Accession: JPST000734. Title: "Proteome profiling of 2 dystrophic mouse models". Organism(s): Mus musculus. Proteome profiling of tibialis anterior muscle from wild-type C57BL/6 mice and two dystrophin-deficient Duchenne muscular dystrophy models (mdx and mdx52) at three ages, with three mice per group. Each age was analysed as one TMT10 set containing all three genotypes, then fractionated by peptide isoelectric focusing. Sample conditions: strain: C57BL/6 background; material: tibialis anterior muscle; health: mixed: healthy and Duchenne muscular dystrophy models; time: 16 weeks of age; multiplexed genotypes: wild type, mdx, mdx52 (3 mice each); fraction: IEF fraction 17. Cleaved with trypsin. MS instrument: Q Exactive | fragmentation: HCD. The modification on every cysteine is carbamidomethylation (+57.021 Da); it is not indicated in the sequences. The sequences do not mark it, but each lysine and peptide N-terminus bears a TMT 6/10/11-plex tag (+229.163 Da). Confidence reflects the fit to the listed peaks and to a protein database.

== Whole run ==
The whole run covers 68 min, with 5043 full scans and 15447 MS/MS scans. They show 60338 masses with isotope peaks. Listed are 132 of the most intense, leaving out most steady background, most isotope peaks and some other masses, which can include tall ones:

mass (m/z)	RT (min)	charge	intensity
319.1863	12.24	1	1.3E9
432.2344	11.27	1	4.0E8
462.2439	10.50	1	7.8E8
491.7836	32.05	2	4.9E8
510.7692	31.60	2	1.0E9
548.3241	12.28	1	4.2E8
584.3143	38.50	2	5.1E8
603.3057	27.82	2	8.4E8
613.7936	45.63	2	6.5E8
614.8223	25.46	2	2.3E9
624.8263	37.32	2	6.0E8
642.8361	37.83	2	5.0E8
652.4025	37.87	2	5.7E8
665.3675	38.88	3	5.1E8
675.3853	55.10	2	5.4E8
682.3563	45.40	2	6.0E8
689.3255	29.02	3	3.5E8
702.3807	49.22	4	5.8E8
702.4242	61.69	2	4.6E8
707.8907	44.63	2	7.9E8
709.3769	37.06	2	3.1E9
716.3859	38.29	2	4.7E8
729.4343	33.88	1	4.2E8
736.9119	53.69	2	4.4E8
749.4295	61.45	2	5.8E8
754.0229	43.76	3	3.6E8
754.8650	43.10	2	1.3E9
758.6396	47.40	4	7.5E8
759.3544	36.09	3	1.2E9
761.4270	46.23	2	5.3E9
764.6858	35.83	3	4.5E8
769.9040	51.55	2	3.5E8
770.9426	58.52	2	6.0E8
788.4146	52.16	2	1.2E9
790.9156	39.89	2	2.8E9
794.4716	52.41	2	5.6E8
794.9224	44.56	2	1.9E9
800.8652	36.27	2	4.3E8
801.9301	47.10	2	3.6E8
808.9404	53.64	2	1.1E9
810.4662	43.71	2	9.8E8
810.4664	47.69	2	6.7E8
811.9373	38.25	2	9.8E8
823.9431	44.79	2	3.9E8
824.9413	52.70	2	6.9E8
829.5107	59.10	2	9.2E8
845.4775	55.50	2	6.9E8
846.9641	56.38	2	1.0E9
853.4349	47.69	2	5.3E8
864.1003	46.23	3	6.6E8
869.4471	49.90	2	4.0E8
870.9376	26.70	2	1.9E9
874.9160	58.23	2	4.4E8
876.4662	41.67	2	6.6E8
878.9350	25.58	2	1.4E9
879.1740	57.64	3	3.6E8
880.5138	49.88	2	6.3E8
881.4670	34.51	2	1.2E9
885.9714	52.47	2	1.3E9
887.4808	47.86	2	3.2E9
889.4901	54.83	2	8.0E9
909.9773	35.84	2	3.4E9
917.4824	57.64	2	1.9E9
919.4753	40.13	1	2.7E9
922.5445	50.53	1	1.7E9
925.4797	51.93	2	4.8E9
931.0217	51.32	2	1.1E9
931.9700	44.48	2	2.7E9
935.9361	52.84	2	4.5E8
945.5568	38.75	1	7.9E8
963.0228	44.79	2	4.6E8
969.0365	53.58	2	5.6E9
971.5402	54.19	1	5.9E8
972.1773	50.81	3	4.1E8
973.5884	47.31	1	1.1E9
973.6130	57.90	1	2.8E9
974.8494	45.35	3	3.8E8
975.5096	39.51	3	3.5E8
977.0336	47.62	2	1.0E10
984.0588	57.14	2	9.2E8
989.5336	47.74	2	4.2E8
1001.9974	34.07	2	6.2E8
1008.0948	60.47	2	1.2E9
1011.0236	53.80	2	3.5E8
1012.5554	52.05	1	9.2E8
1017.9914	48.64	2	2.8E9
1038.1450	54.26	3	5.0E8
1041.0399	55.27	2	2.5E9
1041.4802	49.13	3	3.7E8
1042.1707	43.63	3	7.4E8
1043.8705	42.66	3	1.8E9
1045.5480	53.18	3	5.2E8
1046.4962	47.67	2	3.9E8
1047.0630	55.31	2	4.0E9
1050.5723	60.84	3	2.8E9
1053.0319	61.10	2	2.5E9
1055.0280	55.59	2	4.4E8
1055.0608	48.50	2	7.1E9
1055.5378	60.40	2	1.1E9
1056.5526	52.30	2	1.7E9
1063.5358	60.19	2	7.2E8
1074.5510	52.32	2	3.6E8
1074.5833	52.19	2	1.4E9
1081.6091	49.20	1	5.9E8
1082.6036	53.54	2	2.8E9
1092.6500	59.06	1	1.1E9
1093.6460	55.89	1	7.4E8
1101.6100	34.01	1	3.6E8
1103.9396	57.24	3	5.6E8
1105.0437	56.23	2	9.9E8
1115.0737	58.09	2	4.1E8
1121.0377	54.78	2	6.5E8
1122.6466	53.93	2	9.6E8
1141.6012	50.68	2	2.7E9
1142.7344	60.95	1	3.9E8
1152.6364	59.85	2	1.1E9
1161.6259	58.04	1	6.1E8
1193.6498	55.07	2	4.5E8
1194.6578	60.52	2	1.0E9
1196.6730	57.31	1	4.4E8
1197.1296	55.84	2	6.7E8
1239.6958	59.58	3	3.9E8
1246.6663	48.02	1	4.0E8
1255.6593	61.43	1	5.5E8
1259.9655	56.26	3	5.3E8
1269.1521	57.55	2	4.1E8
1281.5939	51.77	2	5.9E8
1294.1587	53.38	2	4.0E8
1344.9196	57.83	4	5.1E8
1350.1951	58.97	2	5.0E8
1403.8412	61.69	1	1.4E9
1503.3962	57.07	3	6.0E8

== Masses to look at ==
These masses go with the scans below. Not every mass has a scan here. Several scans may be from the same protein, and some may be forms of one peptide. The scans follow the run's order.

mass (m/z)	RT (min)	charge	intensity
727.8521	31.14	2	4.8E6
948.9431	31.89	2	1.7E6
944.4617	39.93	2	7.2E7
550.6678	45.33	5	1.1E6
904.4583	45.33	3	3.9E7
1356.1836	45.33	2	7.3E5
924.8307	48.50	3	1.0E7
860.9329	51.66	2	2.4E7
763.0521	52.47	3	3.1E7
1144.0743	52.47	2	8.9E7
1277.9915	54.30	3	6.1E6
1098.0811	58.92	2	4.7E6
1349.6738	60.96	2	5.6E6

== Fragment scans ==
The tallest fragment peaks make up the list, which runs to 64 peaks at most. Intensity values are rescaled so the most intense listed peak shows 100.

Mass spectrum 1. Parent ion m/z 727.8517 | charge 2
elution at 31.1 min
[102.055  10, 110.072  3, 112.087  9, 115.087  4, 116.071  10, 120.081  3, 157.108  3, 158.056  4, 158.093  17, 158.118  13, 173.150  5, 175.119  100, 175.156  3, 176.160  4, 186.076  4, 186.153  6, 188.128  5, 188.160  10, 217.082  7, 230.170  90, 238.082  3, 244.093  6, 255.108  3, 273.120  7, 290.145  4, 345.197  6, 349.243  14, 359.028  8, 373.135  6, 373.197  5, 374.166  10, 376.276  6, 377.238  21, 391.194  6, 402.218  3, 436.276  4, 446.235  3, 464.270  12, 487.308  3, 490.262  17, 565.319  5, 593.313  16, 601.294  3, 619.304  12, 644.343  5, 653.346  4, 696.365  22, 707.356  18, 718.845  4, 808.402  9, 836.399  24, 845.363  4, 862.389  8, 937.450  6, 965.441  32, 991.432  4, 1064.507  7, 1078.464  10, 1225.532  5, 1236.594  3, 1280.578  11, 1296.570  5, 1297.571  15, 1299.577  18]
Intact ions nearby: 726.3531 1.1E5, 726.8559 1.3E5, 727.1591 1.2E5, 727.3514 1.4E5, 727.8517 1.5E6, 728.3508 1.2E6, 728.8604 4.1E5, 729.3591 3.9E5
Marked peaks: Imm-E at 102.055, Imm-R-NH3 at 112.087, Imm-F at 120.081, y1-H2O at 157.108, y1-NH3 at 158.093, y1 at 175.119, int SE at 217.082, tag ion at 230.170, int EN at 244.093, y2-NH3 at 273.120, y2 at 290.145, a1 at 349.243, int ENE at 373.135, y3-NH3 at 374.166, b1 at 377.238, y3 at 391.194, a2 at 436.276, b2 at 464.270, y4 at 490.262, a3 at 565.319, b3 at 593.313, y5-H2O at 601.294, y5 at 619.304, b4 at 707.356, prec-H2O^2 at 718.845, a5 at 808.402, b5 at 836.399, y7-NH3 at 845.363, y7 at 862.389, a6 at 937.450, b6 at 965.441, y8 at 991.432, b7 at 1064.507, y9 at 1078.464, b9 at 1280.578
Candidate: FSENEEVTDR (99%)
Source protein: Sarcoplasmic/endoplasmic reticulum calcium ATPase 1 (Atp2a1, Q8R429)

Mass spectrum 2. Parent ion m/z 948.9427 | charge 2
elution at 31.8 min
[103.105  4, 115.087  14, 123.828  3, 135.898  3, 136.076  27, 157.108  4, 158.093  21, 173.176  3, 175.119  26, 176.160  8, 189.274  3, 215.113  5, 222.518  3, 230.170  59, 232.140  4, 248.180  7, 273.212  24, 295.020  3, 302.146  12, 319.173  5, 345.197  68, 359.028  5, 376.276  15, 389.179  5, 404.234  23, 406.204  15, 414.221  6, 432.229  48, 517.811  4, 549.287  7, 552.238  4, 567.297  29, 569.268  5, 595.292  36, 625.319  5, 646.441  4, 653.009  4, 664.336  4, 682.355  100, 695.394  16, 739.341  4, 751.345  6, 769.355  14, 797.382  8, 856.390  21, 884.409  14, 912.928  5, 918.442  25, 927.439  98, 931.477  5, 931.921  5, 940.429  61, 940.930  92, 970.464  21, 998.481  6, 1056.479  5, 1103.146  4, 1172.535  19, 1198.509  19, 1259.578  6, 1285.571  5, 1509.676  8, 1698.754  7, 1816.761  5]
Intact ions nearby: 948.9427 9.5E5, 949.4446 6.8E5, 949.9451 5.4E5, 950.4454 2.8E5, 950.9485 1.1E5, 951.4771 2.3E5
Marked peaks: Imm-Y at 136.076, y1-H2O at 157.108, y1-NH3 at 158.093, y1 at 175.119, y2-NH3 at 215.113, tag ion at 230.170, y2 at 232.140, y3-NH3 at 302.146, y3 at 319.173, b1 at 345.197, y4-NH3 at 389.179, a2 at 404.234, y4 at 406.204, b2-H2O at 414.221, b2 at 432.229, y5-NH3 at 552.238, a3 at 567.297, y5 at 569.268, b3 at 595.292, y6-H2O at 664.336, y6 at 682.355, b5-H2O at 751.345, b5 at 769.355, y7 at 797.382, b6 at 856.390, y8 at 884.409
Candidate: DSYSSSRSDLYSSGR as its M+1 isotope (90%)
Source protein: RNA-binding motif protein, X chromosome (Rbmx, Q9WV02) (or a close relative)

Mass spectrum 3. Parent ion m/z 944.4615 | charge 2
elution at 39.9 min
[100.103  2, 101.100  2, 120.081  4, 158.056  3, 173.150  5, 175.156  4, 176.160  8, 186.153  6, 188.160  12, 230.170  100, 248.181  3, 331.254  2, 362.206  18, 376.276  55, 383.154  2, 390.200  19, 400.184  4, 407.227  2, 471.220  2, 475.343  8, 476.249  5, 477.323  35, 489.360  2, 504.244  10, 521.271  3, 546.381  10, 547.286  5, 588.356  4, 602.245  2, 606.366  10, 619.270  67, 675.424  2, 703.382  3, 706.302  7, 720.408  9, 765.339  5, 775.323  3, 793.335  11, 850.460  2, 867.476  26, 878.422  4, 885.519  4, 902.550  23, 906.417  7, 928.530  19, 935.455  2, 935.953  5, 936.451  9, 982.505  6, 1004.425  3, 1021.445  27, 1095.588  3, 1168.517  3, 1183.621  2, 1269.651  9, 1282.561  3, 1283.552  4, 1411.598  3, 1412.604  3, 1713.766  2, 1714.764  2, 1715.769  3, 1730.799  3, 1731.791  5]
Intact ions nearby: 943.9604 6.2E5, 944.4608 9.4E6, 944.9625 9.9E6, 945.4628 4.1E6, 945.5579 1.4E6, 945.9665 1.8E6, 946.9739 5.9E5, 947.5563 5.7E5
Marked peaks: Imm-F at 120.081, tag ion at 230.170, a1 at 362.206, y1 at 376.276, b1 at 390.200, a2 at 476.249, y2 at 477.323, b2 at 504.244, y3-H2O at 588.356, b3-NH3 at 602.245, y3 at 606.366, b3 at 619.270, y4-NH3 at 703.382, b4 at 706.302, y4 at 720.408, a5 at 765.339, b5-H2O at 775.323, b5 at 793.335, y5 at 867.476, a6 at 878.422, b6 at 906.417, prec-H2O^2 at 935.455, prec-NH3^2 at 935.953, prec-NH3^2 isotope at 936.451, y6 at 982.505, b7-NH3 at 1004.425, b7 at 1021.445, y7 at 1095.588, b8 at 1168.517, y9 at 1269.651, b9 at 1282.561, b10 at 1411.598, b10 isotope at 1412.604
Candidate: CNDSSLDFNETK (99%)
Source protein: Sarcoplasmic/endoplasmic reticulum calcium ATPase 1 (Atp2a1, Q8R429)

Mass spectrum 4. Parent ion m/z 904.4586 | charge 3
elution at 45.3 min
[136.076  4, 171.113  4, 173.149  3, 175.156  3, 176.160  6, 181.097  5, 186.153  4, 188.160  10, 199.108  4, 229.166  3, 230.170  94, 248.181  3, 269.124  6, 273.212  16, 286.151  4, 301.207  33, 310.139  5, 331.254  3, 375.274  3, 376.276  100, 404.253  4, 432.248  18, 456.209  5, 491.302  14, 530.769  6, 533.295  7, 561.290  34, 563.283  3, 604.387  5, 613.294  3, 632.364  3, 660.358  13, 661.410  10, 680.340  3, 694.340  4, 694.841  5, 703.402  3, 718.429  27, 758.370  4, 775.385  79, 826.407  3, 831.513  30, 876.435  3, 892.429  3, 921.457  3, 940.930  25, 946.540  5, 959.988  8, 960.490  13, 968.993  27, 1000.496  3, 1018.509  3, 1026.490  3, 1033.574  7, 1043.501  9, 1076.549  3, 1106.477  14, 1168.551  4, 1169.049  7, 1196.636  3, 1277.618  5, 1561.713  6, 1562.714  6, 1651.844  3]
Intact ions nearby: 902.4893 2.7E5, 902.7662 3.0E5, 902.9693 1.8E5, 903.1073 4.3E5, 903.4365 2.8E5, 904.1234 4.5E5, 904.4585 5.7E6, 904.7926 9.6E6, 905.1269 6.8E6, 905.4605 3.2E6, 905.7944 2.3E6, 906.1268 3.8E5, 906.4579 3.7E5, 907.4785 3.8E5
Marked peaks: Imm-Y at 136.076, int IG at 171.113, int PT-H2O at 181.097, int PT at 199.108, tag ion at 230.170, a1 at 273.212, int ER at 286.151, b1 at 301.207, y1 at 376.276, a2 at 404.253, b2 at 432.248, int PTEQ at 456.209, y2 at 491.302, b7^2 at 530.769, a3 at 533.295, b3 at 561.290, y3 at 604.387, a4 at 632.364, b4 at 660.358, y4 at 661.410, b10^2 at 694.340, b10^2 isotope at 694.841, y5 at 718.429, b11^2 at 758.370, b5 at 775.385, y6 at 831.513, b14^2 at 940.930, y7 at 946.540, y15-H2O^2 at 959.988, y15-H2O^2 isotope at 960.490, y15^2 at 968.993, y8 at 1033.574, b7-NH3 at 1043.501, b19^2 at 1168.551, b19^2 isotope at 1169.049, y9 at 1196.636, y13 at 1651.844
Candidate: AMEVDERPTEQYSDIGGLDK (99%)
Source protein: 26S proteasome regulatory subunit 6A (Psmc3, O88685)

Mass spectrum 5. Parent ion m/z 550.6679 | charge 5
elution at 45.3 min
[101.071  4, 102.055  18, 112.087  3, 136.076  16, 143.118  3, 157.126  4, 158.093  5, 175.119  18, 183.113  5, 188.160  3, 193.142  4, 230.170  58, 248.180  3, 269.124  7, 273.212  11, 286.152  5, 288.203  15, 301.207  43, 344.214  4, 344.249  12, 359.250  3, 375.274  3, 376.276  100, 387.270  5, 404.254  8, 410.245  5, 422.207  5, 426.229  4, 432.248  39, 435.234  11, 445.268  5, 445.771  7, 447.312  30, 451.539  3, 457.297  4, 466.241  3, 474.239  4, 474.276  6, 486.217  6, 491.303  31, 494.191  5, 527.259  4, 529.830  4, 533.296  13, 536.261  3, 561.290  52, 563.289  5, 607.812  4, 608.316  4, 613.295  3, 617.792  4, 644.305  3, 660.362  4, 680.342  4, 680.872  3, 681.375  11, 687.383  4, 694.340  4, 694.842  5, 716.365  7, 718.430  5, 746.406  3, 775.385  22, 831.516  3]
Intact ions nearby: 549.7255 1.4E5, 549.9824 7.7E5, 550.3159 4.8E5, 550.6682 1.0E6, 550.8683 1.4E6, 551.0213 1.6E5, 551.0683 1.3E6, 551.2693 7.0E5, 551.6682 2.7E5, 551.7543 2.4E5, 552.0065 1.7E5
Against scan 4, this peptide measures about 37.95 Da heavier. Shared peaks include that scan's b3, b4, b5, b10^2, y1, y2, y5 and y6.
Marked peaks: Imm-Q at 101.071, Imm-E at 102.055, Imm-R-NH3 at 112.087, Imm-Y at 136.076, tag ion at 230.170, a1 at 273.212, int ER at 286.152, b1 at 301.207, y1-NH3 at 359.250, y1 at 376.276, a2 at 404.254, b2 at 432.248, y2-NH3 at 474.276, y2 at 491.303, y8-H2O^2 at 527.259, a3 at 533.296, y8^2 at 536.261, b3 at 561.290, y9^2 at 617.792, b4 at 660.362, b10^2 at 694.340, b10^2 isotope at 694.842, y5 at 718.430, b5 at 775.385, y6 at 831.516
Candidate: AMEVDERPTEQYSDIGGLDK with a calcium ion in place of two protons (+37.947 Da) (unlocalised) (90%)
Source protein: 26S proteasome regulatory subunit 6A (Psmc3, O88685)

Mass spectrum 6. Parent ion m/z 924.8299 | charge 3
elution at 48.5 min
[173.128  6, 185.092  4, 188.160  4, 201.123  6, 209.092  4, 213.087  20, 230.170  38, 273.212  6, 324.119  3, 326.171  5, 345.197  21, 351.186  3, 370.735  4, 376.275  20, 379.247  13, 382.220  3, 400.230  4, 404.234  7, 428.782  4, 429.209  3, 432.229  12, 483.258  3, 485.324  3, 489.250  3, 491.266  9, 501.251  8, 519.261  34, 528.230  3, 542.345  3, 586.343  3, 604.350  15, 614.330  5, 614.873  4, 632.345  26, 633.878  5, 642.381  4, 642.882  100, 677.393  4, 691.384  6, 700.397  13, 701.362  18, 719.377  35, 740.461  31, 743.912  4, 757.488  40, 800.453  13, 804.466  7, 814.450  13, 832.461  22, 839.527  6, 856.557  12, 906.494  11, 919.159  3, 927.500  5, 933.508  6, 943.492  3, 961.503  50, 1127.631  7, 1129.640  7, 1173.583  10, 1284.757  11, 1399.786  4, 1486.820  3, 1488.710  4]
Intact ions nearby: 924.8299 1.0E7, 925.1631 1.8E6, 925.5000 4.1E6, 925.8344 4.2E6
Marked peaks: int SI-CO at 173.128, int PD-CO at 185.092, int SI at 201.123, int PD at 213.087, tag ion at 230.170, int PDL at 326.171, b1 at 345.197, y4-NH3^2 at 370.735, y1 at 376.275, y4^2 at 379.247, int PQR at 382.220, a2 at 404.234, y5^2 at 428.782, b2 at 432.229, y6^2 at 485.324, a3 at 491.266, b3-H2O at 501.251, b3 at 519.261, int PDLSN(deam) at 528.230, y7^2 at 542.345, a4 at 604.350, b4-H2O at 614.330, b4 at 632.345, y10-H2O^2 at 633.878, y10^2 at 642.882, y11-H2O^2 at 691.384, y11^2 at 700.397, b5-H2O at 701.362, b5 at 719.377, y4-NH3 at 740.461, y12^2 at 743.912, y4 at 757.488, y13^2 at 800.453, a6 at 804.466, b6-H2O at 814.450, b6 at 832.461, y5-NH3 at 839.527, y5 at 856.557, y15^2 at 906.494, prec-NH3^3 at 919.159, a7 at 933.508, b7-H2O at 943.492, b7 at 961.503, b9 at 1173.583, y10 at 1284.757, y11 at 1399.786, y12 at 1486.820
Candidate: DSSISLEPDLSN(deam)GGSNIVPQRK (99%)
Source protein: Cardiomyopathy-associated protein 5 (Cmya5, Q70KF4)

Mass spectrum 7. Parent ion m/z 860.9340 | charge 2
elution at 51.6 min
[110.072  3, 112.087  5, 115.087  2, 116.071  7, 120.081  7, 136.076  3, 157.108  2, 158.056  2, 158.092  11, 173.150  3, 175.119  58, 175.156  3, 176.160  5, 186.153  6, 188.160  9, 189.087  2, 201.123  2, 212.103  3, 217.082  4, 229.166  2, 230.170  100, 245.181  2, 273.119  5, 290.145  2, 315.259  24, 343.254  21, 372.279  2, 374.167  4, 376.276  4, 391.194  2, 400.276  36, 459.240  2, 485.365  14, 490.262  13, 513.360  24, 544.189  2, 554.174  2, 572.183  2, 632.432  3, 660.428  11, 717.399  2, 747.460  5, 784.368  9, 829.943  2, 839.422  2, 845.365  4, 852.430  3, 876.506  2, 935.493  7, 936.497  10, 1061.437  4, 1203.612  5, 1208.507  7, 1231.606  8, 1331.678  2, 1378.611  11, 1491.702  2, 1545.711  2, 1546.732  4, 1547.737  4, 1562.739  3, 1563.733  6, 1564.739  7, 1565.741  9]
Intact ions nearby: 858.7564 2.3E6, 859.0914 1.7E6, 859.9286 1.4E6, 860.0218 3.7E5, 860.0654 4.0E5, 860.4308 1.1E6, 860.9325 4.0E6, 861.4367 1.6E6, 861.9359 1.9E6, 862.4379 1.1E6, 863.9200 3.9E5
Compared with scan 1, this peptide measures about 266.16 Da heavier. Shared peaks include scan 1's y1, y2, y3 and y4. Moved by the same mass: scan 1's b6 to 1231.606 (b9 here).
Marked peaks: Imm-R-NH3 at 112.087, Imm-F at 120.081, y1-H2O at 157.108, y1-NH3 at 158.092, y1 at 175.119, int SE-CO at 189.087, int VT at 201.123, int SE at 217.082, tag ion at 230.170, y2-NH3 at 273.119, y2 at 290.145, a1 at 315.259, b1 at 343.254, a2 at 372.279, y3-NH3 at 374.167, y3 at 391.194, b2 at 400.276, a3 at 485.365, y4 at 490.262, b3 at 513.360, a4 at 632.432, b4 at 660.428, b5 at 747.460, y7 at 845.365, b6 at 876.506, y9 at 1061.437, a9 at 1203.612, y10 at 1208.507, b9 at 1231.606, y12 at 1378.611
Candidate: IGIFSEN(-nh3)EEVTDR (70%); something else (30%)
Source protein: Sarcoplasmic/endoplasmic reticulum calcium ATPase 1 (Atp2a1, Q8R429), if the peptide is right

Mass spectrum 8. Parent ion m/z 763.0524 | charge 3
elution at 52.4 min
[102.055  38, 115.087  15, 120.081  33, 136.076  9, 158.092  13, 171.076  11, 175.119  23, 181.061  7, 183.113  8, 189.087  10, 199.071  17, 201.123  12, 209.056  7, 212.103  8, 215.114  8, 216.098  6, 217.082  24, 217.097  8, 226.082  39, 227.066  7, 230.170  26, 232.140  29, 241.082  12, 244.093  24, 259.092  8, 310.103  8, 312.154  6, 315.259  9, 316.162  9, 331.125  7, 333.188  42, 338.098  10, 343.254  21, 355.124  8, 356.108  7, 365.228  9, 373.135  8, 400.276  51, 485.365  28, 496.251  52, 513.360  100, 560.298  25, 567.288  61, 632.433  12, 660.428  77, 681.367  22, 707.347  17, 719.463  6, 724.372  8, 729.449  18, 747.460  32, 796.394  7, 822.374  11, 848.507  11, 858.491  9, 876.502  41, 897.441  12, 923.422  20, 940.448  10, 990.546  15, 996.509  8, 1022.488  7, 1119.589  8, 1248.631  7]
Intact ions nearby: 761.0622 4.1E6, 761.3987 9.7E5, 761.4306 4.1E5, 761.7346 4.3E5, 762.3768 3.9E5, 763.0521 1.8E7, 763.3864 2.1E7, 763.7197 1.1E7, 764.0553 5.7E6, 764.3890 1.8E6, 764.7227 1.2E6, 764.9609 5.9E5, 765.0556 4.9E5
Marked peaks: Imm-E at 102.055, Imm-F at 120.081, Imm-Y at 136.076, y1-NH3 at 158.092, y1 at 175.119, int VT-H2O at 183.113, int SE-CO at 189.087, int SE-H2O at 199.071, int VT at 201.123, y2-NH3 at 215.114, int EN-CO at 216.098, int SE at 217.082, int EN-H2O at 226.082, tag ion at 230.170, y2 at 232.140, int EE-H2O at 241.082, int EN at 244.093, int EE at 259.092, a1 at 315.259, y3-NH3 at 316.162, int SEN at 331.125, y3 at 333.188, b1 at 343.254, int ENE-H2O at 355.124, int ENE at 373.135, b2 at 400.276, a3 at 485.365, y4 at 496.251, b3 at 513.360, y5 at 567.288, a4 at 632.433, b4 at 660.428, y6-NH3 at 707.347, a5 at 719.463, y6 at 724.372, b5-H2O at 729.449, b5 at 747.460, y7-NH3 at 822.374, a6 at 848.507, b6-H2O at 858.491, b6 at 876.502, y8-NH3 at 923.422, y8 at 940.448, b7 at 990.546, y9-NH3 at 1022.488, b8 at 1119.589, b9 at 1248.631
Candidate: IGIFSENEEVTDR(cit)AYTGR (90%)
Source protein: Sarcoplasmic/endoplasmic reticulum calcium ATPase 1 (Atp2a1, Q8R429)

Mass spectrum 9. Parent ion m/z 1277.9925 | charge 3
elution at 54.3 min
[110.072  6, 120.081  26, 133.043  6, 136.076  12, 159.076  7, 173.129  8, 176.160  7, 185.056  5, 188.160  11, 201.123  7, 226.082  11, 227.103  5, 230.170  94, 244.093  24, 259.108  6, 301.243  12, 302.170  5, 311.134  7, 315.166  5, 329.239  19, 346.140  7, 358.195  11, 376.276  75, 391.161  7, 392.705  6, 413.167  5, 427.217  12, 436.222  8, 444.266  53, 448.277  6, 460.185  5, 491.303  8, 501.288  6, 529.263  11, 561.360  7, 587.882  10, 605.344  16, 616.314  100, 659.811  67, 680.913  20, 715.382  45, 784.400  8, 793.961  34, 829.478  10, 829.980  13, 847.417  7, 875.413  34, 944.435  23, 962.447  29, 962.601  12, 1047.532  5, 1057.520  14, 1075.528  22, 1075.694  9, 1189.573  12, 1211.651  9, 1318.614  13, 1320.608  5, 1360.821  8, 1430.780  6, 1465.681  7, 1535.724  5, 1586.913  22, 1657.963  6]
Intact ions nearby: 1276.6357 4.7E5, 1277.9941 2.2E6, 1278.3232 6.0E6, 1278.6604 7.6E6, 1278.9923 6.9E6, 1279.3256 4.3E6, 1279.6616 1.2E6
Marked peaks: Imm-F at 120.081, Imm-C(cam) at 133.043, Imm-Y at 136.076, int TG at 159.076, int SL-CO at 173.129, int SL at 201.123, int NE-H2O at 226.082, int PE at 227.103, tag ion at 230.170, int NE at 244.093, a1 at 301.243, int SIT at 302.170, int SLN at 315.166, b1 at 329.239, y1 at 376.276, int NEF at 391.161, int PEGE at 413.167, b2 at 444.266, y2 at 491.303, b3 at 501.288, y6^2 at 587.882, y3 at 605.344, b4 at 616.314, y8^2 at 680.913, b5 at 715.382, y10^2 at 793.961, y11^2 at 829.478, y11^2 isotope at 829.980, a6 at 847.417, b6 at 875.413, b7-H2O at 944.435, b7 at 962.447, y4 at 962.601, a8 at 1047.532, b8-H2O at 1057.520, b8 at 1075.528, y5 at 1075.694, b9 at 1189.573, b10 at 1318.614, y8 at 1360.821, b11 at 1465.681, y10 at 1586.913, y11 at 1657.963
Candidate: VDGDVCSLNEFSITGSTYAPEGEVLKNDK (99%)
Source protein: Sarcoplasmic/endoplasmic reticulum calcium ATPase 1 (Atp2a1, Q8R429)

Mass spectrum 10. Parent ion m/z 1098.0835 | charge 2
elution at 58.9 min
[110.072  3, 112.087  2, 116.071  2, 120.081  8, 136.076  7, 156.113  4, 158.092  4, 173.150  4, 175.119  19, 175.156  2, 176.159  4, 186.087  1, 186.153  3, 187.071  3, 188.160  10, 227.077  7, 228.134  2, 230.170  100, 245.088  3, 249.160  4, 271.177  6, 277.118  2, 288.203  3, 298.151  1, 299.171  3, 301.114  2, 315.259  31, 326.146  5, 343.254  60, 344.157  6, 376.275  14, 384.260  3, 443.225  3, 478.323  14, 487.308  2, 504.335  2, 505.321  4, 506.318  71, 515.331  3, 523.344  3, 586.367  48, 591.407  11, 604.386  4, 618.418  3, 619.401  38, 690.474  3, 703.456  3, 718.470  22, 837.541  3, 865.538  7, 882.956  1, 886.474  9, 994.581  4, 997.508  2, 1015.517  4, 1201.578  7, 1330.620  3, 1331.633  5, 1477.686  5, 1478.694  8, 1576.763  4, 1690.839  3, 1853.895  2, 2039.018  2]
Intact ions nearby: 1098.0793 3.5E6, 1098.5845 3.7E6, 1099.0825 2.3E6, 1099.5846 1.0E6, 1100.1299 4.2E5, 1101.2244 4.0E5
Marked peaks: Imm-R-NH3 at 112.087, Imm-F at 120.081, Imm-Y at 136.076, y1-NH3 at 158.092, y1 at 175.119, int GQ at 186.087, int EG at 187.071, int GGL at 228.134, tag ion at 230.170, y2-NH3 at 271.177, int FE at 277.118, y2 at 288.203, int AGGL at 299.171, int GQD at 301.114, a1 at 315.259, b1 at 343.254, y3-NH3 at 384.260, a2 at 478.323, b2 at 506.318, y5 at 515.331, y6 at 586.367, a3 at 591.407, b3 at 619.401, a4 at 690.474, b4 at 718.470, a5 at 837.541, b5 at 865.538, y9 at 886.474, b6 at 994.581, y10-H2O at 997.508, y10 at 1015.517, y12 at 1201.578, y13 at 1330.620, y14 at 1477.686, y14 isotope at 1478.694, y15 at 1576.763
Candidate: LYIVFEGEEGQDAGGLLR (99%)
Source protein: E3 ubiquitin-protein ligase HUWE1 (Huwe1, Q7TMY8)

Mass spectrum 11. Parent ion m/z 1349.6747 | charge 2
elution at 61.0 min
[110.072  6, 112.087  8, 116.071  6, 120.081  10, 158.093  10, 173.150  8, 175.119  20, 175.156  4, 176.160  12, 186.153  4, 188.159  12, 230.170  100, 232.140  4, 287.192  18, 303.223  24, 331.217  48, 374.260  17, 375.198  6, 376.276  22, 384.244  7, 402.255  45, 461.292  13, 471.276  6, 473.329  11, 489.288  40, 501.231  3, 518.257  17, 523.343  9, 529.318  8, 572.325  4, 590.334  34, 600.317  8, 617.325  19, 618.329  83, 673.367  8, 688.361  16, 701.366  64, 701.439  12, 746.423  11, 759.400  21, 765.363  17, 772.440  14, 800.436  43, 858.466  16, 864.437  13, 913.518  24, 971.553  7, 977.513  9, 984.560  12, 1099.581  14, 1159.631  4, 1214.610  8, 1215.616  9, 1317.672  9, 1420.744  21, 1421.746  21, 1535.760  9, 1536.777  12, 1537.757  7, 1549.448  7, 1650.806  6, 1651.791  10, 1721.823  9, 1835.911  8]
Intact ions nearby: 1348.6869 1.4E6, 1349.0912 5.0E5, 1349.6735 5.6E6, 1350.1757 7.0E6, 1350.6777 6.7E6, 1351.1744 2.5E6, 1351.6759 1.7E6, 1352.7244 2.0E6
Marked peaks: Imm-R-NH3 at 112.087, Imm-F at 120.081, y1-NH3 at 158.093, y1 at 175.119, tag ion at 230.170, y2 at 232.140, a1 at 303.223, b1 at 331.217, a2 at 374.260, y3 at 375.198, b2-H2O at 384.244, b2 at 402.255, a3 at 461.292, b3-H2O at 471.276, b3 at 489.288, y4-NH3 at 501.231, y4 at 518.257, a4 at 590.334, b4-H2O at 600.317, y5 at 617.325, b4 at 618.329, y6 at 688.361, b5-CH4SO at 701.366, y7 at 759.400, b5 at 765.363, b6-CH4SO at 800.436, y8 at 858.466, b6 at 864.437, b7-CH4SO at 913.518, y9 at 971.553, b7 at 977.513, b8-CH4SO at 984.560, b9-CH4SO at 1099.581, y11 at 1159.631, b10-CH4SO at 1214.610, b10-CH4SO isotope at 1215.616, prec-CH4SO^2 at 1317.672, y13 at 1420.744, y13 isotope at 1421.746, y14 at 1535.760, y15 at 1650.806, y16 at 1721.823
Candidate: TASEM(ox)VLADDNFSTIVAAVE(me)E(me)GR (90%)
Source protein: Sarcoplasmic/endoplasmic reticulum calcium ATPase 1 (Atp2a1, Q8R429) (or a close relative)

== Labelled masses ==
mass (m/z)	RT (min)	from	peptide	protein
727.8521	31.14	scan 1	FSENEEVTDR	Atp2a1
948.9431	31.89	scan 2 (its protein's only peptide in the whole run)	DSYSSSRSDLYSSGR as its M+1 isotope	Rbmx (or a close relative) (rests on one peptide)
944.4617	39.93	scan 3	CNDSSLDFNETK	Atp2a1
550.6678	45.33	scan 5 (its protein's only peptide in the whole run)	AMEVDERPTEQYSDIGGLDK with a calcium ion in place of two protons (+37.947 Da); the site is not settled	Psmc3 (rests on one peptide)
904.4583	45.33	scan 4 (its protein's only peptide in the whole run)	AMEVDERPTEQYSDIGGLDK	Psmc3 (rests on one peptide)
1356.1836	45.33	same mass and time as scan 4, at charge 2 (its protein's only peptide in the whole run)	AMEVDERPTEQYSDIGGLDK	Psmc3 (rests on one peptide)
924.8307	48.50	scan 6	DSSISLEPDLSN(deam)GGSNIVPQRK	Cmya5
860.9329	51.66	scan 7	IGIFSEN(-nh3)EEVTDR (uncertain)	Atp2a1, if the peptide is right
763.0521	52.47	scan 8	IGIFSENEEVTDR(cit)AYTGR	Atp2a1
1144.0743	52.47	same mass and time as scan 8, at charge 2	IGIFSENEEVTDR(cit)AYTGR	Atp2a1
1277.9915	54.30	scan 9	VDGDVCSLNEFSITGSTYAPEGEVLKNDK	Atp2a1
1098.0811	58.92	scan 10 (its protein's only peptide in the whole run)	LYIVFEGEEGQDAGGLLR	Huwe1 (rests on one peptide)
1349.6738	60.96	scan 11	TASEM(ox)VLADDNFSTIVAAVE(me)E(me)GR	Atp2a1 (or a close relative)

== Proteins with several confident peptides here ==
- Scans 1, 3, 8, 9 and 11: 5 peptides of Sarcoplasmic/endoplasmic reticulum calcium ATPase 1 (Atp2a1, Q8R429). These scans cover residues 372-400, 420-431, 639-656 and 729-751 of its 994 residues. 1 of the peptides could also come from a close relative. Scan 7 may belong here too.